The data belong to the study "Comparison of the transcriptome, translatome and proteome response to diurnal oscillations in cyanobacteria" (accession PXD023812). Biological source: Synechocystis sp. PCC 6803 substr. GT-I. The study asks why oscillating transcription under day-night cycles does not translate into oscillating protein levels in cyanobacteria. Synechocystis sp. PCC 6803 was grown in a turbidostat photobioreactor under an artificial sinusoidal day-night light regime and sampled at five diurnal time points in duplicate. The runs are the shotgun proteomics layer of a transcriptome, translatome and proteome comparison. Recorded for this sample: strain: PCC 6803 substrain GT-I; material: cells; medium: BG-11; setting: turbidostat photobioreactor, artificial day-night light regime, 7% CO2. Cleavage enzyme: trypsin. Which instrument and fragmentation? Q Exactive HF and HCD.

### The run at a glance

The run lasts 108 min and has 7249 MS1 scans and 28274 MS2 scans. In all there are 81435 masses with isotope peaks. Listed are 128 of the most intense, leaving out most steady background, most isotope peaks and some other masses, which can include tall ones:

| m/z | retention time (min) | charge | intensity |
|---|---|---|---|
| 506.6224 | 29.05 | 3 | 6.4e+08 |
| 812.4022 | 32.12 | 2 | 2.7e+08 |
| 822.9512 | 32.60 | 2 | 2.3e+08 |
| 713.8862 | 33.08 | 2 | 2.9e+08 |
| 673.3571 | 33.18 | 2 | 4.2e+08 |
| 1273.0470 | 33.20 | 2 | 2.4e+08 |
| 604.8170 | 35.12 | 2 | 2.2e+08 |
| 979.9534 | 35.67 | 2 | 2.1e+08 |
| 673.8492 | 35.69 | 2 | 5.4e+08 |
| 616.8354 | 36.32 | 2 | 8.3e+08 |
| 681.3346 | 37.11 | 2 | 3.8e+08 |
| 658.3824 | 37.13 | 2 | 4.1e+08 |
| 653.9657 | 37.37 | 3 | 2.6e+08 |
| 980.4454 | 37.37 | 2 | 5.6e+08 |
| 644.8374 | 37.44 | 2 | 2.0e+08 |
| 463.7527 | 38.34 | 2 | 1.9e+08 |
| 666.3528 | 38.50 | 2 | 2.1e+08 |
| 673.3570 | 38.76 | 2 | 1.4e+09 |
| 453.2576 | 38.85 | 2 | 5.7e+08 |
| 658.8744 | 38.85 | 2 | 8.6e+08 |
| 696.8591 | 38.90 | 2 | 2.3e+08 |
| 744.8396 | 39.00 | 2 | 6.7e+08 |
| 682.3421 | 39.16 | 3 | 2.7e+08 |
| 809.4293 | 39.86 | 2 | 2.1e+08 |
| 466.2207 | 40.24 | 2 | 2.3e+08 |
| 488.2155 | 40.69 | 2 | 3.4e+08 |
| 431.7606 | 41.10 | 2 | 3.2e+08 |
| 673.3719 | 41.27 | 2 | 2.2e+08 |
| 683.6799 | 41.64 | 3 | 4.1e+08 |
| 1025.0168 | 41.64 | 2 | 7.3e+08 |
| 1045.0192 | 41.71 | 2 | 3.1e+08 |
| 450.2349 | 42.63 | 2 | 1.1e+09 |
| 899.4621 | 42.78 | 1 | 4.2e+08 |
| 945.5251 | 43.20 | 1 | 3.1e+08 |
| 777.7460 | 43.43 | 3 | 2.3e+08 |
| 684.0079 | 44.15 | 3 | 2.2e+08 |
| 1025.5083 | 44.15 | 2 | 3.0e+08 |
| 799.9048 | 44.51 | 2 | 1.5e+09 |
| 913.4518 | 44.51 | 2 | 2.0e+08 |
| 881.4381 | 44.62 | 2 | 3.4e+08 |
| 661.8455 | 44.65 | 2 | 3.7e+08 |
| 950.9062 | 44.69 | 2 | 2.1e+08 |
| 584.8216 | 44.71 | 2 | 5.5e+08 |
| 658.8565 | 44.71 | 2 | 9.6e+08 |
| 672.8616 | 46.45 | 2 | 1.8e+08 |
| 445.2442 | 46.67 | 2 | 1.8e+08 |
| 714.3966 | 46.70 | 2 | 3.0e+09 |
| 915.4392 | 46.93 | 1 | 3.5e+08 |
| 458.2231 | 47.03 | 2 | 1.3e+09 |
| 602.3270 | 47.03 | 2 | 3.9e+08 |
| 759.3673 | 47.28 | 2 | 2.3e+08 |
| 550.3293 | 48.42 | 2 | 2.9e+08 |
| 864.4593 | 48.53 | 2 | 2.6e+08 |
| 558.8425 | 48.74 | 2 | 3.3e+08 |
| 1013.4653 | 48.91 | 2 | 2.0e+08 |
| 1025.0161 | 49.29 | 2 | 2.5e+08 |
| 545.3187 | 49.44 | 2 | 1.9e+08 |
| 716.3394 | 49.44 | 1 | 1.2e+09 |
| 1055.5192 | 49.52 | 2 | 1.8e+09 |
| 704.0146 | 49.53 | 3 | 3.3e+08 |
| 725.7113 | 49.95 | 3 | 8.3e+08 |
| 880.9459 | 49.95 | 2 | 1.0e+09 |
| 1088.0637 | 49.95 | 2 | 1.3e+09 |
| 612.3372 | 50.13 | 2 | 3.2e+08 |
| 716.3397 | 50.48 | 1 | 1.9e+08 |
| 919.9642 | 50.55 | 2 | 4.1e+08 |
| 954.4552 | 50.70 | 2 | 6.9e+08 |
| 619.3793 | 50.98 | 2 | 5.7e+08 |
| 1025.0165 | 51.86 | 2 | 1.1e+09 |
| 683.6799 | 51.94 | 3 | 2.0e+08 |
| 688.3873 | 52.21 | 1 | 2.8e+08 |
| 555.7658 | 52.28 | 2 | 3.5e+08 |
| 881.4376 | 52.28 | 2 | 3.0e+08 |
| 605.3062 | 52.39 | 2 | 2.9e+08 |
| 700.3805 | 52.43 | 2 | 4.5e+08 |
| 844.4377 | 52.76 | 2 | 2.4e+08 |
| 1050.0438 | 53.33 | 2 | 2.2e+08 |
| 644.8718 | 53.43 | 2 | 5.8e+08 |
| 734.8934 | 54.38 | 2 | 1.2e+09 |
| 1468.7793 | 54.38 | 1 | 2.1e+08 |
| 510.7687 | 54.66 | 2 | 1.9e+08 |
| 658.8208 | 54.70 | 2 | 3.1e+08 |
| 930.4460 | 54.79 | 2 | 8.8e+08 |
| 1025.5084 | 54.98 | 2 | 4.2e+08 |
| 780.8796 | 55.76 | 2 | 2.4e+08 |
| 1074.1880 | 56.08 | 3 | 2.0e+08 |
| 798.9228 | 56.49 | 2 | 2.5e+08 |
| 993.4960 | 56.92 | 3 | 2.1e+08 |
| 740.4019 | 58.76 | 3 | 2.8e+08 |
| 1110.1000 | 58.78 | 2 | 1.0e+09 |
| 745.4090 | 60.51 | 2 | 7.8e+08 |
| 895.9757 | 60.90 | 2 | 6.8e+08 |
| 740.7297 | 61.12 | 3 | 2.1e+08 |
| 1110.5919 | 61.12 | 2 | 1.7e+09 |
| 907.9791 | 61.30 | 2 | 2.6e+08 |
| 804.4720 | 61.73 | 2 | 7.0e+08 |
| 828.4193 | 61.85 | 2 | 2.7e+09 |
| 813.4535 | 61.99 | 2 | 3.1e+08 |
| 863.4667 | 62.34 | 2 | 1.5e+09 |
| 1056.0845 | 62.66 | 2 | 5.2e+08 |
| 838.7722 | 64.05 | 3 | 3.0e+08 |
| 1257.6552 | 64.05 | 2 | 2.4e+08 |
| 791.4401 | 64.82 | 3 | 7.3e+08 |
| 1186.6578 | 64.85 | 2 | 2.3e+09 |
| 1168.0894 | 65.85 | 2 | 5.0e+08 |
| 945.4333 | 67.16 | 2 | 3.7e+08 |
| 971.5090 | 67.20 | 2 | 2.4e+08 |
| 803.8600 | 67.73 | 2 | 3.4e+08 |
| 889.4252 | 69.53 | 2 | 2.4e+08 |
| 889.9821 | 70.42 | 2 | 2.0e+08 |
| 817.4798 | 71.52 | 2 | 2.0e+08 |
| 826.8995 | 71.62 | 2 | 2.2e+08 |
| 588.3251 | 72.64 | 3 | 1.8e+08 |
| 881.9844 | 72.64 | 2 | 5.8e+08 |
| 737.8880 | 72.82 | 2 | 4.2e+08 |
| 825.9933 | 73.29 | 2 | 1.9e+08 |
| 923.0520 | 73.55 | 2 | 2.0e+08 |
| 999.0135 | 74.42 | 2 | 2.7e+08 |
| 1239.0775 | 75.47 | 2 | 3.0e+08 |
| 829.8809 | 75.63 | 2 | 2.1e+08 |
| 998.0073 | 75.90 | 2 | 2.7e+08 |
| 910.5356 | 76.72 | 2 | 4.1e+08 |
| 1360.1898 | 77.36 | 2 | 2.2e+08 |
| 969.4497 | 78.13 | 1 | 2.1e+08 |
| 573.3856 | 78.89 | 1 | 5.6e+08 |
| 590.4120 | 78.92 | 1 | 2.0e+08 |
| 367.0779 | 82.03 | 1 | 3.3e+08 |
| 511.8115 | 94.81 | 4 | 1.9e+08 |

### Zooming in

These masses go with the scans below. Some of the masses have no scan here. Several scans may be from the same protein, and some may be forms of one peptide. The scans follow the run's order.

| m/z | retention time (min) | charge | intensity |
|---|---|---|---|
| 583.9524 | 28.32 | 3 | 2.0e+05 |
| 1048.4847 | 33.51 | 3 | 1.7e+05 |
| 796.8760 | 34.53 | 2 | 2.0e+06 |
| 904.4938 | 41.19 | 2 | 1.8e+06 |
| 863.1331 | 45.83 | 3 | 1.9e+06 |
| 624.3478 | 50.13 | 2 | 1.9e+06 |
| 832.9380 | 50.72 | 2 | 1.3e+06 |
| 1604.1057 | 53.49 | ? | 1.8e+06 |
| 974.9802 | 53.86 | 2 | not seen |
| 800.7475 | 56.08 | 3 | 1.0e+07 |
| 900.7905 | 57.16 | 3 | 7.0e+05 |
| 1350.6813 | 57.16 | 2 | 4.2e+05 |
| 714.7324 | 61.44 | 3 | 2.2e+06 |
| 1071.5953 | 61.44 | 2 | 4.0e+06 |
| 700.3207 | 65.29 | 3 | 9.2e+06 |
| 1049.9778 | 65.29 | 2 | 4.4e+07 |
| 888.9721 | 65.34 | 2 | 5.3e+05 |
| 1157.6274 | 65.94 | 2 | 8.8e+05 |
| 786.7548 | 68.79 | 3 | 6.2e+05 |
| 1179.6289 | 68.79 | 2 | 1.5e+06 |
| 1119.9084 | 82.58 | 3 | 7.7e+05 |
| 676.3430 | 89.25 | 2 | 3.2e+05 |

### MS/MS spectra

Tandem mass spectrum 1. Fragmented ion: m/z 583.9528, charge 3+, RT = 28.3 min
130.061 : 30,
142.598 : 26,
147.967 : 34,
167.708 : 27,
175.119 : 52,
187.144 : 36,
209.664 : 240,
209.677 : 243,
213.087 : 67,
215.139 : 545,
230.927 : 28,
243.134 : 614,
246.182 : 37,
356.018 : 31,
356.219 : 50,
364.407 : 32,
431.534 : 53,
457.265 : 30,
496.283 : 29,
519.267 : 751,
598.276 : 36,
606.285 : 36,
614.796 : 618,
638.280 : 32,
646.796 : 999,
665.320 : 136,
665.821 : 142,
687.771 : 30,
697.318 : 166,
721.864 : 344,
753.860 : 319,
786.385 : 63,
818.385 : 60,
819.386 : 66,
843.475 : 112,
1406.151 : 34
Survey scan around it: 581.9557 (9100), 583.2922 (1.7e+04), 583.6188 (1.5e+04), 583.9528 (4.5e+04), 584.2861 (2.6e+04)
Best candidate: LELTPGSEGM(+15.99)GGC(+57.02)IRR as its M+1 isotope
Conf.: strong, 90%
Runners-up: none close
Fragment assignments: y1 (175.119) | a2 (215.139) | b2 (243.134) | b3 (356.219) | b4 (457.265) | y11^2+ (598.276) | y12-64^2+ (614.796) | y12-17^2+ (638.280) | y12^2+ (646.796) | y13-64^2+ (665.320) | y13-64^2+ isotope (665.821) | y13^2+ (697.318) | y14-64^2+ (721.864) | y14^2+ (753.860) | y15-64^2+ (786.385) | y15^2+ (818.385)

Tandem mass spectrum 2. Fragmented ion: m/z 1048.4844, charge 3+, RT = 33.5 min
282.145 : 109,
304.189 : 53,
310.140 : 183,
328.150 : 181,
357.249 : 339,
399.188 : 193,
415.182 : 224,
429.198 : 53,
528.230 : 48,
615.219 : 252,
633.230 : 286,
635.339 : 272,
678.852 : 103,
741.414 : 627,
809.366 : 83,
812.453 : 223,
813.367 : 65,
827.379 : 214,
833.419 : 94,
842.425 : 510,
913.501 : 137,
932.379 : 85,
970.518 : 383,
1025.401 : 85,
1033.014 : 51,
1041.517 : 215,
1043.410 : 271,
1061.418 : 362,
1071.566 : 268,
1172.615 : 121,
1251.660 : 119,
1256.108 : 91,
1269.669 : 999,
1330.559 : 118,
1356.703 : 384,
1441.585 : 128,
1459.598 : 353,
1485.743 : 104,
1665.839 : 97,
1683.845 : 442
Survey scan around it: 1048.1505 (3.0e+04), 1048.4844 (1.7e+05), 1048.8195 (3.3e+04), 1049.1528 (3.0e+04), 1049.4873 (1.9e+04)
Best candidate: AC(+57.02)GGGTEPTTEPTAEPTESPTTGTAPTGEPIK as its M+1 isotope
Conf.: strong, 90%
Runners-up: none close
Fragment assignments: int(TEP-18) (310.140) | int(TEP) (328.150) | y3 (357.249) | int(EPTA) (399.188) | int(PTES) (415.182) | int(TEPT) (429.198) | b7-18 (615.219) | b7 (633.230) | y13^2+ (635.339) | y14^2+ (678.852) | y7 (741.414) | y8 (812.453) | y17-18^2+ (833.419) | y17^2+ (842.425) | y9 (913.501) | b10 (932.379) | y10 (970.518) | y21^2+ (1041.517) | b11-18 (1043.410) | b11 (1061.418) | y11 (1071.566) | y12 (1172.615) | y13-18 (1251.660) | y13 (1269.669) | b14 (1330.559) | y14 (1356.703) | b15-18 (1441.585) | b15 (1459.598) | y15 (1485.743) | y17-18 (1665.839) | y17 (1683.845)

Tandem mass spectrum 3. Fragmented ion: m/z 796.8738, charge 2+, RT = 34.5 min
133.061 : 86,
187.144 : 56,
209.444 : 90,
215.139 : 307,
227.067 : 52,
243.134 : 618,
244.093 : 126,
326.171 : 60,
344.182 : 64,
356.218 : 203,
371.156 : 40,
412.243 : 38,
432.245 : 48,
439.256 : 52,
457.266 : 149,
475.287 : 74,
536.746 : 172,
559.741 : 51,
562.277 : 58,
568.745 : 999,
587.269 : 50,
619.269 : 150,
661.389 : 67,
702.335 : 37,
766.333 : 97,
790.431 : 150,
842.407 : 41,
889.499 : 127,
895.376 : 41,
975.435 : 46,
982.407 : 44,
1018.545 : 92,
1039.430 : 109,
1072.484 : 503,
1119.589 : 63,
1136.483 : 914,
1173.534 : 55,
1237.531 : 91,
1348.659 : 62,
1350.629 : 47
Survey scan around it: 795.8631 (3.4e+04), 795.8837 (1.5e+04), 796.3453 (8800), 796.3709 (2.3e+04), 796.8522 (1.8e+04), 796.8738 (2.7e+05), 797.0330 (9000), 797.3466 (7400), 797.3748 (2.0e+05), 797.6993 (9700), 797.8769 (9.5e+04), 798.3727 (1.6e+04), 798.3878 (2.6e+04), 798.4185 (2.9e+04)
Best candidate: LELTPGSEGM(+15.99)GGC(+57.02)IR
Conf.: very strong, 99%
Runners-up: none close
Fragment assignments: a2 (215.139) | b2 (243.134) | int(ELT-18) (326.171) | int(ELT) (344.182) | b3 (356.218) | int(PGSE) (371.156) | b4-18 (439.256) | b4 (457.266) | y11-64^2+ (536.746) | y11-18^2+ (559.741) | y5 (562.277) | y11^2+ (568.745) | y12-64^2+ (587.269) | y12^2+ (619.269) | y7-64 (702.335) | y7 (766.333) | y8 (895.376) | y10-64 (975.435) | y9 (982.407) | y10 (1039.430) | y11-64 (1072.484) | y11 (1136.483) | y12-64 (1173.534) | y12 (1237.531)
Probable co-eluting peptide: DQDNTEVESVTGAVK (2+, m/z 796.38): b2 (244.093) | y5 (475.287) | y7 (661.389) | y8 (790.431) | y9 (889.499) | y10 (1018.545) | y11 (1119.589) | y13 (1348.659)

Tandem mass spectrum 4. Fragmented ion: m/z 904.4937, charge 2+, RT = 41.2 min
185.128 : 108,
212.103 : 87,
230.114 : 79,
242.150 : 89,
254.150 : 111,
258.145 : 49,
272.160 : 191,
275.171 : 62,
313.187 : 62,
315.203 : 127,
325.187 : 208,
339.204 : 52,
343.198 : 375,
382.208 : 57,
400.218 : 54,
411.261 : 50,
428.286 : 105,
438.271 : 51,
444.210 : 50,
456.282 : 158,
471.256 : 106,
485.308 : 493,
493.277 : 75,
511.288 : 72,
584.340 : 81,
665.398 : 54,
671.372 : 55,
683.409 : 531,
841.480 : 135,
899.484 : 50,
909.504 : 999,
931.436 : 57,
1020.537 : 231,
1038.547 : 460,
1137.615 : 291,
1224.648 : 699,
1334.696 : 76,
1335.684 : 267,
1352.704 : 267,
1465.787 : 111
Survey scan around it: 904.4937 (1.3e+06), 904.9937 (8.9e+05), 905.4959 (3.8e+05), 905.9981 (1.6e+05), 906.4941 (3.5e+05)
Best candidate: IASALQSVEPEPTPLQK
Conf.: very strong, 99%
Runners-up: none close
Fragment assignments: b2 (185.128) | int(ASA-18) (212.103) | int(ASA) (230.114) | int(LQ) (242.150) | b3-18 (254.150) | y2-17 (258.145) | b3 (272.160) | y2 (275.171) | int(ALQ) (313.187) | a4 (315.203) | b4-18 (325.187) | int(PLQ) (339.204) | b4 (343.198) | int(SALQ) (400.218) | a5 (428.286) | b5-18 (438.271) | int(QSVE) (444.210) | b5 (456.282) | y4 (485.308) | b6 (584.340) | y6-18 (665.398) | b7 (671.372) | y6 (683.409) | b9 (899.484) | y8 (909.504) | y9-18 (1020.537) | y9 (1038.547) | y10 (1137.615) | y11 (1224.648) | y12-18 (1334.696) | y12-17 (1335.684) | y12 (1352.704) | y13 (1465.787)

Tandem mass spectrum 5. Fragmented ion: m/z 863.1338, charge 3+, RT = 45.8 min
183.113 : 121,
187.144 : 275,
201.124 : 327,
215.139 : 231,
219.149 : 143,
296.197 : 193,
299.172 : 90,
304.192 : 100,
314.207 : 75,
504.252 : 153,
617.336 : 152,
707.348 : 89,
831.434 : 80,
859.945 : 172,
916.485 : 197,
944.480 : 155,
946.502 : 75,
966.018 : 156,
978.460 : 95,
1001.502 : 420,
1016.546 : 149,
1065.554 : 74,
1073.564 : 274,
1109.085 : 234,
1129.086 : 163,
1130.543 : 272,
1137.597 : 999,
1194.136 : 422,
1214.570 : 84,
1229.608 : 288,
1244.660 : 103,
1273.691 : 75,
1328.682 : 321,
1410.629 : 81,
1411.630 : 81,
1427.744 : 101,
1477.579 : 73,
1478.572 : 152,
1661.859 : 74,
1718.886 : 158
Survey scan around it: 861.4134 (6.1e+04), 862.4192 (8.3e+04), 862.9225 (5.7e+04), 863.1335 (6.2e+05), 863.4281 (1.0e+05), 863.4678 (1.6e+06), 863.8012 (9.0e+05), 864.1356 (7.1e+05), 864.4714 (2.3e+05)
Best candidate: VTIGANTVIGPHVVVEGPTEIGTGNR
Conf.: very strong, 99%
Runners-up: none close
Fragment assignments: b2-18 (183.113) | int(TI-28) (187.144) | b2 (201.124) | int(TI) (215.139) | b3-18 (296.197) | b3 (314.207) | y5 (504.252) | y6 (617.336) | y16^2+ (831.434) | y17^2+ (859.945) | y18^2+ (916.485) | y9 (944.480) | y19^2+ (966.018) | y10 (1001.502) | y20^2+ (1016.546) | y21^2+ (1073.564) | y22^2+ (1109.085) | y23-17^2+ (1129.086) | y11 (1130.543) | y23^2+ (1137.597) | y24^2+ (1194.136) | y12 (1229.608) | y25^2+ (1244.660) | y13 (1328.682) | y14 (1427.744) | y16 (1661.859) | y17 (1718.886)

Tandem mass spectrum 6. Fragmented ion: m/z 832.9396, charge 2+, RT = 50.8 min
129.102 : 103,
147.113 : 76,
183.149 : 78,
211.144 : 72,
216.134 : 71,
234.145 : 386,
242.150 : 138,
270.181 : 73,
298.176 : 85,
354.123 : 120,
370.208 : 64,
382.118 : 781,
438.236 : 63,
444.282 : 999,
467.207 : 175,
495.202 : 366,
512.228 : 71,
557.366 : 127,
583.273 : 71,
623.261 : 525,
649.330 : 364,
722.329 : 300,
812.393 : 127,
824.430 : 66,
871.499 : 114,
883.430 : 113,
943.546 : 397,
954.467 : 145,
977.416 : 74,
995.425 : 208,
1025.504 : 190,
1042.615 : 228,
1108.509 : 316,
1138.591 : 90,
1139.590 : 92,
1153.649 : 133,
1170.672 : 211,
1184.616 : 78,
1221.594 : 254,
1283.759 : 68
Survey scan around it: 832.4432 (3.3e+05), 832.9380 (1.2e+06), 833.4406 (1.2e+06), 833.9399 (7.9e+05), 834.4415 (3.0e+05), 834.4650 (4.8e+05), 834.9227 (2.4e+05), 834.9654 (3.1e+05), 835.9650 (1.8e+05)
Best candidate: C(+39.99)THIQVGSEILPISK
Conf.: moderate, 70%
Runners-up: none of these, very weak, 30%
Fragment assignments: y1-18 (129.102) | y1 (147.113) | int(LP-28) (183.149) | int(LP) (211.144) | y2-18 (216.134) | y2 (234.145) | int(IQ) (242.150) | int(PIS) (298.176) | a3 (354.123) | b3 (382.118) | y4 (444.282) | a4 (467.207) | b4 (495.202) | y5 (557.366) | b5 (623.261) | b6 (722.329) | precursor-17^2+ (824.430) | y9 (943.546) | b9-18 (977.416) | b9 (995.425) | y10 (1042.615) | b10 (1108.509) | y11-17 (1153.649) | y11 (1170.672) | b11 (1221.594) | y12 (1283.759)

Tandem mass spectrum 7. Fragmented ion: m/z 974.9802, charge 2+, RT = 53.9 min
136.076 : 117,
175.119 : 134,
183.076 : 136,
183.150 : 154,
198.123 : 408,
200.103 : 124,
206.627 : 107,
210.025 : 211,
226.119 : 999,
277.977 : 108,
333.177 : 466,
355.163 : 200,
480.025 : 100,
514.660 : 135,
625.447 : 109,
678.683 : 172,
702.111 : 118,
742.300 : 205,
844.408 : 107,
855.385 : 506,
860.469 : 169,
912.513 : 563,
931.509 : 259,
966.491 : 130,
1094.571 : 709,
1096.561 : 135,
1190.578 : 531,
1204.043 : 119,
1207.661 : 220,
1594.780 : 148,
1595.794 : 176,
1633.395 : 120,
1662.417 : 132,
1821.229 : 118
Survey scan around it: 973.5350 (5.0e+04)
Best candidate: (+26.02)-AQEGSENLYASIDLVADK
Conf.: very weak, 35%
Runners-up: none of these, moderate, 65%
Fragment assignments: imm. Y (136.076) | a2 (198.123) | b2 (226.119) | y3 (333.177) | b3 (355.163) | b7 (742.300) | b8 (855.385) | y8 (860.469) | y9 (931.509) | y10 (1094.571) | y11 (1207.661)

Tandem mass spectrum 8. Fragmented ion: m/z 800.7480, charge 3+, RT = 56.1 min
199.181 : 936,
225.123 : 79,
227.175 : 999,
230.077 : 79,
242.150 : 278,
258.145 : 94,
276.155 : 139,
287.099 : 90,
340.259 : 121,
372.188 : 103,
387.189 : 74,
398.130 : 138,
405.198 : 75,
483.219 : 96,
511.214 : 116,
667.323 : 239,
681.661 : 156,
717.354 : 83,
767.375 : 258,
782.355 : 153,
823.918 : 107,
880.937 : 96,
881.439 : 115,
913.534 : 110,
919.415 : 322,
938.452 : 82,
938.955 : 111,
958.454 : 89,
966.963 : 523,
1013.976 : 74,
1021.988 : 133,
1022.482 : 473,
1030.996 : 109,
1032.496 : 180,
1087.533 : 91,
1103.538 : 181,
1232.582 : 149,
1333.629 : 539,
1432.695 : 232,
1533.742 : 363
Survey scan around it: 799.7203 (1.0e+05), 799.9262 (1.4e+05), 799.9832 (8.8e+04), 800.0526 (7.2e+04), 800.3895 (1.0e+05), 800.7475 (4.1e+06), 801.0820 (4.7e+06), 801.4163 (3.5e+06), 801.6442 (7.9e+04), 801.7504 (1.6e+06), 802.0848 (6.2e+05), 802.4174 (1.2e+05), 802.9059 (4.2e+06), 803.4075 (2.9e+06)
Best candidate: LLIQGN(+0.98)NITVTEAIHDYVEEK
Conf.: moderate, 80%
Runners-up: LLIQGNN(+0.98)ITVTEAIHDYVEEK, very weak, 15%
Fragment assignments for the first candidate: a2 (199.181) | b2 (227.175) | int(N(+0.98)N) (230.077) | int(IQ) (242.150) | y2-18 (258.145) | y2 (276.155) | int(GN(+0.98)N) (287.099) | b3 (340.259) | y3-18 (387.189) | y3 (405.198) | y13^2+ (767.375) | y6 (782.355) | y14^2+ (823.918) | y15^2+ (880.937) | y15^2+ isotope (881.439) | y7 (919.415) | y16^2+ (938.452) | y16^2+ isotope (938.955) | y17-17^2+ (958.454) | y17^2+ (966.963) | y18-18^2+ (1021.988) | y18-17^2+ (1022.482) | y18^2+ (1030.996) | y8 (1032.496) | y19^2+ (1087.533) | y9 (1103.538) | y10 (1232.582) | y11 (1333.629) | y12 (1432.695) | y13 (1533.742)

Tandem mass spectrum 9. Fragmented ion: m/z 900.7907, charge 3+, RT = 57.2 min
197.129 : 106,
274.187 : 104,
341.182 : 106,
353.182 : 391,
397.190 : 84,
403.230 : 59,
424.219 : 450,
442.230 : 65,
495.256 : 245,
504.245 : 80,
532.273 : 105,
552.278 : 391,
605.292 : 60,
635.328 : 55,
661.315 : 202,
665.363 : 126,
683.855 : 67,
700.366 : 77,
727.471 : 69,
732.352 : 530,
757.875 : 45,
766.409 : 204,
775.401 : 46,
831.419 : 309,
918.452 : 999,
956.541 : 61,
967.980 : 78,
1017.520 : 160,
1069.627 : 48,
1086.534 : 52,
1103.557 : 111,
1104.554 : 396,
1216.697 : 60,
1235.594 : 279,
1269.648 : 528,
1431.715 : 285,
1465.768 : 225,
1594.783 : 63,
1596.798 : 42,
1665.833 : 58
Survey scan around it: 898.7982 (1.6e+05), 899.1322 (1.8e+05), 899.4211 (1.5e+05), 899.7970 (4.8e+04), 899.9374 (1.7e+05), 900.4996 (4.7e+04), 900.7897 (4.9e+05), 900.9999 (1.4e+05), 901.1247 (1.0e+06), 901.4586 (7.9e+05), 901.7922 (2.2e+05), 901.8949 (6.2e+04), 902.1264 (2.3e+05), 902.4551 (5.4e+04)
Best candidate: (-17.03)-QIQAAGLTPDKYPVMSVSVAEEEVR
Conf.: very strong, 99%
Runners-up: none close
Fragment assignments: a2 (197.129) | y2 (274.187) | int(PDK) (341.182) | b3 (353.182) | y3 (403.230) | b4 (424.219) | int(TPDK) (442.230) | b5 (495.256) | int(PDKY) (504.245) | y4 (532.273) | b6 (552.278) | b12^2+ (635.328) | y5 (661.315) | b7 (665.363) | b13^2+ (683.855) | int(PDKYPV) (700.366) | y6 (732.352) | b8 (766.409) | y7 (831.419) | y8 (918.452) | y17^2+ (967.980) | y9 (1017.520) | y10-18 (1086.534) | y20^2+ (1103.557) | y10 (1104.554) | y11 (1235.594) | b12 (1269.648) | y13 (1431.715) | b14 (1465.768) | y14 (1594.783) | b15 (1596.798) | b16-18 (1665.833)
Probable co-eluting peptide: ELVNQFLNDPALVTVK (2+, m/z 900.50): y7 (727.471) | y9 (956.541) | y10 (1069.627) | y11 (1216.697)

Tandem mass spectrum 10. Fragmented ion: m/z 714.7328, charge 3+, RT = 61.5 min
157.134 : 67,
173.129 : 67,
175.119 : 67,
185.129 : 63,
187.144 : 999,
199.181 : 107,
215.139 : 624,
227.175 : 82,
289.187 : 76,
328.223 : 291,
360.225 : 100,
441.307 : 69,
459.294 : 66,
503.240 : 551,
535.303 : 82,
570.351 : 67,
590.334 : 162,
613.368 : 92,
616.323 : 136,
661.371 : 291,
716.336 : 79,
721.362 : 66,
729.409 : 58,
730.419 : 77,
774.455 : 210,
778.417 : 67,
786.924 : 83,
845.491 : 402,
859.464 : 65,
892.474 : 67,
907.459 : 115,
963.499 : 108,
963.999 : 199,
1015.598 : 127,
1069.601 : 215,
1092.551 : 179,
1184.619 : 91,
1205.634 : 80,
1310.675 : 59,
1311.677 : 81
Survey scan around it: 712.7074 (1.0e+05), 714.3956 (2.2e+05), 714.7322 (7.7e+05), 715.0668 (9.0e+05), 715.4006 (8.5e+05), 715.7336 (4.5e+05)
Best candidate: TLLIEPTSGNTGIALAMVAAAK
Conf.: very strong, 99%
Runners-up: none close
Fragment assignments: int(IA-28) (157.134) | int(IA) (185.129) | a2 (187.144) | int(LL-28) (199.181) | b2 (215.139) | int(LL) (227.175) | y3 (289.187) | b3 (328.223) | y4 (360.225) | b4 (441.307) | y5 (459.294) | b5 (570.351) | y6 (590.334) | y7 (661.371) | y8 (774.455) | y17-17^2+ (778.417) | y17^2+ (786.924) | y9 (845.491) | y11 (1015.598) | b12 (1184.619)

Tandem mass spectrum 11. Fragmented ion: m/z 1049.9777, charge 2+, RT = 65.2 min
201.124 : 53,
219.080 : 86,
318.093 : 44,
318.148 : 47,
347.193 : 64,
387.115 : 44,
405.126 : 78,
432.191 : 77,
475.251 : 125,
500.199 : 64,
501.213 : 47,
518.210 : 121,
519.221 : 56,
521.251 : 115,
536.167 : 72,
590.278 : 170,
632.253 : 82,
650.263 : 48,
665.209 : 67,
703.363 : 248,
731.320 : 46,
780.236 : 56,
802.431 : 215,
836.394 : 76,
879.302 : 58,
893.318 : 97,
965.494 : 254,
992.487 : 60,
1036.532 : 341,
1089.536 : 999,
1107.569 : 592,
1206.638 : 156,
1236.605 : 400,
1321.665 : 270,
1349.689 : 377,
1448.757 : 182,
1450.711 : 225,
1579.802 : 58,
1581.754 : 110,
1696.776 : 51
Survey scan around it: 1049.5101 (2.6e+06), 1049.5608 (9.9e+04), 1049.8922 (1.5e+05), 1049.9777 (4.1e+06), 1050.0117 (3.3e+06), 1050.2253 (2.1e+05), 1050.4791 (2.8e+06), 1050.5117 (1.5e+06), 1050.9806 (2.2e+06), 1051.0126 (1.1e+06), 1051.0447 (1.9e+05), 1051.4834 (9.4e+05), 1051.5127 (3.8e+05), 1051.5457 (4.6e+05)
Best candidate: ISDSDMEDVAAYVLDQAEK
Conf.: very strong, 99%
Runners-up: none close
Fragment assignments: b2 (201.124) | int(DSD) (318.093) | y3 (347.193) | int(SDSD) (405.126) | y4 (475.251) | b5-18 (500.199) | b5 (518.210) | y5 (590.278) | y6 (703.363) | y7 (802.431) | b8 (893.318) | y8 (965.494) | y9 (1036.532) | y10 (1107.569) | y11 (1206.638) | y12 (1321.665) | y13 (1450.711) | y14 (1581.754) | y15 (1696.776)
Probable co-eluting peptide: SMVNSMVLFPGVSLDMTNR (2+, m/z 1049.51): b2 (219.080) | b3 (318.148) | b4 (432.191) | b5 (519.221) | y4 (521.251) | b6 (650.263) | y7 (836.394) | y9 (992.487) | y10 (1089.536) | y11 (1236.605) | y12 (1349.689) | y13 (1448.757) | y14 (1579.802)

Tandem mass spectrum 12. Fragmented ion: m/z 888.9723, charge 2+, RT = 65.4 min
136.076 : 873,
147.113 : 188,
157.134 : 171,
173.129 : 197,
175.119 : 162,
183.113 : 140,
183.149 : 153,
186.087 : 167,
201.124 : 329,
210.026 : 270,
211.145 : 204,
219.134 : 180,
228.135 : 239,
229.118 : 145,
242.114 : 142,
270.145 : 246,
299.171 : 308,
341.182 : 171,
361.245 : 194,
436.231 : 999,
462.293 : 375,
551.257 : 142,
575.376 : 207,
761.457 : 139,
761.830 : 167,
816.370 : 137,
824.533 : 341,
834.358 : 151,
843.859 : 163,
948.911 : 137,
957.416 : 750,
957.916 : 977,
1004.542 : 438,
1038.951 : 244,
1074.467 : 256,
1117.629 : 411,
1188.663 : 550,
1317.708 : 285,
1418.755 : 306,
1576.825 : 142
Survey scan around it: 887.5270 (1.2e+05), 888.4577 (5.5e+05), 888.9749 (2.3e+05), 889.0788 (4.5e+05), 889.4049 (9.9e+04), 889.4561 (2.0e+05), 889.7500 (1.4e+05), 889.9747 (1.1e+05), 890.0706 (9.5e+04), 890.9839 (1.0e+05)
Best candidate: VTSATEALDQWLTTLK
Conf.: very strong, 99%
Runners-up: none close
Fragment assignments: y1 (147.113) | a2 (173.129) | b2-18 (183.113) | b2 (201.124) | b3-18 (270.145) | b4-18 (341.182) | y3 (361.245) | y4 (462.293) | y5 (575.376) | y6 (761.457) | y8 (1004.542) | y9 (1117.629) | y10 (1188.663) | y11 (1317.708) | y12 (1418.755) | y14 (1576.825)

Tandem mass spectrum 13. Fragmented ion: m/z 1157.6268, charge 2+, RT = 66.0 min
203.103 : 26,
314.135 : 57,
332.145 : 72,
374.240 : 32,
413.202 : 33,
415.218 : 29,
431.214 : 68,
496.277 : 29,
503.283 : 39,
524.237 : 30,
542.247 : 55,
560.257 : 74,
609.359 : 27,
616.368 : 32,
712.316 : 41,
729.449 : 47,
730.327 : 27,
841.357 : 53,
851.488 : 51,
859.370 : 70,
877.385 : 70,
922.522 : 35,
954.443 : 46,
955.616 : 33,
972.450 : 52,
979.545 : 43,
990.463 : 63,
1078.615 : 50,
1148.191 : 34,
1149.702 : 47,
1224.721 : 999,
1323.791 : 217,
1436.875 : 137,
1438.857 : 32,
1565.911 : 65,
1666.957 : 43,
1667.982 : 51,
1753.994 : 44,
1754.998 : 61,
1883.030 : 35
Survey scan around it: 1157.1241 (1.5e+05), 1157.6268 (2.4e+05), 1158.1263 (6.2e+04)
Best candidate: TTEVESTELVPGDLILLEAGVK as its M+1 isotope
Conf.: very strong, 99%
Runners-up: none close
Fragment assignments: b2 (203.103) | b3-18 (314.135) | b3 (332.145) | y4 (374.240) | b4-18 (413.202) | b4 (431.214) | int(PGDLI) (496.277) | y5 (503.283) | b5-18 (542.247) | b5 (560.257) | int(PGDLIL) (609.359) | y6 (616.368) | y7 (729.449) | b7-18 (730.327) | b8-18 (859.370) | b8 (877.385) | y9 (955.616) | b9-18 (972.450) | b9 (990.463) | y12 (1224.721) | y13 (1323.791) | y14 (1436.875) | y15 (1565.911) | y16 (1666.957) | y17 (1753.994) | y17 isotope (1754.998) | y18 (1883.030)

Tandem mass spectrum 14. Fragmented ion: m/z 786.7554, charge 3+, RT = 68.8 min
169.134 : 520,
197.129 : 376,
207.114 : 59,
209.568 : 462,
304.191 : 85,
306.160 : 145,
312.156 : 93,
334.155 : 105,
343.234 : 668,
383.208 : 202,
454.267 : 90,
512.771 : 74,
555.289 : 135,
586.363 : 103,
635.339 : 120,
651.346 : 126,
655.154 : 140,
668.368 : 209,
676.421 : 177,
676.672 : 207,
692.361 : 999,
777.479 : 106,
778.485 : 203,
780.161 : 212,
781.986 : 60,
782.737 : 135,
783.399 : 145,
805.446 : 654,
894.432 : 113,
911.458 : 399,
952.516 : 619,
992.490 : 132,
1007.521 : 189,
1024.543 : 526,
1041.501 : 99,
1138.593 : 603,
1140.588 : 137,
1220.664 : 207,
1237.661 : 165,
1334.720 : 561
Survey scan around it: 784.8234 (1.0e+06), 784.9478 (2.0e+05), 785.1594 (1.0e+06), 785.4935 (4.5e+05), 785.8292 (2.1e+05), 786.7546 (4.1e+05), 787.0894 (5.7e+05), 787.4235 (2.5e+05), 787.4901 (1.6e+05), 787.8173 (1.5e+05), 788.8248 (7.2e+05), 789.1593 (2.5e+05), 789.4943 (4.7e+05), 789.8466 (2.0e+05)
Best candidate: LAQQNLDQLPVWFLGYEPVK
Conf.: very strong, 99%
Runners-up: none close
Fragment assignments: int(PV-28) (169.134) | int(PV) (197.129) | int(WF-28) (306.160) | int(WF) (334.155) | y3 (343.234) | int(PVW) (383.208) | y4-18 (454.267) | b5 (555.289) | y5 (635.339) | b6-17 (651.346) | b6 (668.368) | y6 (692.361) | b7 (783.399) | y7 (805.446) | b8-17 (894.432) | b8 (911.458) | y8 (952.516) | b9-17 (1007.521) | b9 (1024.543) | y9 (1138.593) | b11 (1220.664) | y10 (1237.661) | y11 (1334.720)

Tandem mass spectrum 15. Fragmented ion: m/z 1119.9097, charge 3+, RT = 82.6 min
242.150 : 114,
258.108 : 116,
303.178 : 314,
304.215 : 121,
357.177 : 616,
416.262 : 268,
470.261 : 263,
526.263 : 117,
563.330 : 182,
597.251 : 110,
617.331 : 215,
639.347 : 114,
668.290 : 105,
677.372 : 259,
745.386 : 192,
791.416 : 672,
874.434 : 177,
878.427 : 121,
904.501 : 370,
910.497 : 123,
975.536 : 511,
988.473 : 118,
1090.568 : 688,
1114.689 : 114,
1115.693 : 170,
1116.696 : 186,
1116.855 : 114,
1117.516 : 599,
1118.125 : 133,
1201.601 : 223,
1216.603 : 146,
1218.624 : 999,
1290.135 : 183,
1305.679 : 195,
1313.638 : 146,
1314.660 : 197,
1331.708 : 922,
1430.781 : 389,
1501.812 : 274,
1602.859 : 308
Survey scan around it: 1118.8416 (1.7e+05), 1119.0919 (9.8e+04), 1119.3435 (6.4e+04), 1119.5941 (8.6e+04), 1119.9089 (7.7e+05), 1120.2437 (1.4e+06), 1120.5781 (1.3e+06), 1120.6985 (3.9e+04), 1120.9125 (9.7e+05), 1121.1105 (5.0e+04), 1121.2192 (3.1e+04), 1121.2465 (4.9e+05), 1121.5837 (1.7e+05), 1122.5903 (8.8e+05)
Best candidate: VEQIFQENEPVGGTNLTAVLQDALNNFLQR
Conf.: very strong, 99%
Runners-up: none close
Fragment assignments: int(QI) (242.150) | int(EQ) (258.108) | y2 (303.178) | b3 (357.177) | y3 (416.262) | b4 (470.261) | int(PVGGTN) (526.263) | y4 (563.330) | b5 (617.331) | y5 (677.372) | b6 (745.386) | y6 (791.416) | b7 (874.434) | y7 (904.501) | y8 (975.536) | b8 (988.473) | y9 (1090.568) | b9 (1117.516) | y10-17 (1201.601) | y10 (1218.624) | b11 (1313.638) | y11 (1331.708) | y12 (1430.781) | y13 (1501.812) | y14 (1602.859)

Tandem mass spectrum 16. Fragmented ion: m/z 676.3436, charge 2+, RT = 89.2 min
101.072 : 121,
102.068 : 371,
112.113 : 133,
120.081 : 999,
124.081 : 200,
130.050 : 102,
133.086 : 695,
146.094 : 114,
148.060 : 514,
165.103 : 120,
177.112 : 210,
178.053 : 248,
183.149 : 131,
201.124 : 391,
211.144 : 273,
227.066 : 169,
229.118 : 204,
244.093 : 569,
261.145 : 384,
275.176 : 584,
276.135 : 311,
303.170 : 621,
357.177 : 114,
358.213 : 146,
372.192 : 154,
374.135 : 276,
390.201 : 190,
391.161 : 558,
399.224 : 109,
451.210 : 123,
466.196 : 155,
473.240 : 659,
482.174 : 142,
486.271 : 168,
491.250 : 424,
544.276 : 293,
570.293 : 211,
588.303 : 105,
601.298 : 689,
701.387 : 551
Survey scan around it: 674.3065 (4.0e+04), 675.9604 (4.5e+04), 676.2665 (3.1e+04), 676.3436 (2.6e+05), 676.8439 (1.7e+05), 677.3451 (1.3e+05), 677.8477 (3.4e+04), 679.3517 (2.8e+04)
Best candidate: (+26.02)-YLSTPLFQDLE
Conf.: strong, 90%
Runners-up: none close
Fragment assignments: imm. Q (101.072) | imm. F (120.081) | y1-18 (130.050) | y1 (148.060) | int(PL-28) (183.149) | int(LS) (201.124) | int(PL) (211.144) | int(DL) (229.118) | int(QD) (244.093) | y2 (261.145) | a2 (275.176) | int(FQ) (276.135) | b2 (303.170) | int(QDL) (357.177) | int(PLF) (358.213) | b3-18 (372.192) | b3 (390.201) | int(FQD) (391.161) | int(LSTP) (399.224) | b4-18 (473.240) | int(PLFQ) (486.271) | b4 (491.250) | b5-18 (570.293) | b5 (588.303) | int(PLFQD) (601.298) | b6 (701.387)

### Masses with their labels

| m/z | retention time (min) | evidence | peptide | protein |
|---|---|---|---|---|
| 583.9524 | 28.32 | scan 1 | LELTPGSEGM(+15.99)GGC(+57.02)IRR as its M+1 isotope | cysK |
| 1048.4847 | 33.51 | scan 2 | AC(+57.02)GGGTEPTTEPTAEPTESPTTGTAPTGEPIK as its M+1 isotope | amiC |
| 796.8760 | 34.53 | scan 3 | LELTPGSEGM(+15.99)GGC(+57.02)IR | cysK |
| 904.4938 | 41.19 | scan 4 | IASALQSVEPEPTPLQK | Cation-transporting ATPase E1-E2 ATPase (Q59999) |
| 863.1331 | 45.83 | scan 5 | VTIGANTVIGPHVVVEGPTEIGTGNR | lpxA |
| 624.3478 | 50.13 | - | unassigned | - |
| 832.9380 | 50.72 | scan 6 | C(+39.99)THIQVGSEILPISK (uncertain) | Cation-transporting ATPase E1-E2 ATPase (Q59999), if the peptide is right |
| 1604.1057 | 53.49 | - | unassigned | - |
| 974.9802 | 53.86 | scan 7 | (+26.02)-AQEGSENLYASIDLVADK (only a guess) | hpf, if the peptide is right |
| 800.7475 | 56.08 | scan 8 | LLIQGN(+0.98)NITVTEAIHDYVEEK (site uncertain) | hpf |
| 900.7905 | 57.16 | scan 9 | (-17.03)-QIQAAGLTPDKYPVMSVSVAEEEVR | amiC |
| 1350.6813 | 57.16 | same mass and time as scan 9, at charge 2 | (-17.03)-QIQAAGLTPDKYPVMSVSVAEEEVR | amiC |
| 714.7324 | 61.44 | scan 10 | TLLIEPTSGNTGIALAMVAAAK | cysK |
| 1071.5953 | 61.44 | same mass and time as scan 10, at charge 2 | TLLIEPTSGNTGIALAMVAAAK | cysK |
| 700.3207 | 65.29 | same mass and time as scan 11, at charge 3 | ISDSDMEDVAAYVLDQAEK | petJ |
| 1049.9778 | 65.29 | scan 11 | ISDSDMEDVAAYVLDQAEK | petJ |
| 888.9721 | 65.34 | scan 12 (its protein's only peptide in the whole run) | VTSATEALDQWLTTLK | Slr0363 protein (Q55581) (rests on one peptide) |
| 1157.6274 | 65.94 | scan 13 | TTEVESTELVPGDLILLEAGVK as its M+1 isotope | Cation-transporting ATPase E1-E2 ATPase (Q59999) |
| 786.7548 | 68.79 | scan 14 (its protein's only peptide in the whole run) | LAQQNLDQLPVWFLGYEPVK | Slr0818 protein (P74054) (rests on one peptide) |
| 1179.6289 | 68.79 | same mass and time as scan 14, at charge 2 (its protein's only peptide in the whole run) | LAQQNLDQLPVWFLGYEPVK | Slr0818 protein (P74054) (rests on one peptide) |
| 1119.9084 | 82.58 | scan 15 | VEQIFQENEPVGGTNLTAVLQDALNNFLQR | Slr1338 protein (P74074) |
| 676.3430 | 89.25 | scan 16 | (+26.02)-YLSTPLFQDLE | cysK |

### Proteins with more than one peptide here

- Scans 1, 3, 10 and 16: 4 peptides of Cysteine synthase (cysK, P73410). These scans cover residues 68-89, 116-131 and 302-312 of its 312 residues.
- Scans 2 and 9: 2 peptides of Negative aliphatic amidase regulator (amiC, P74390). These scans cover residues 26-57 and 264-288 of its 446 residues.
- Scans 4 and 13: 2 peptides of Cation-transporting ATPase E1-E2 ATPase (sll0672, Q59999). These scans cover residues 157-178 and 253-269 of its 945 residues. Scan 6 may belong here too.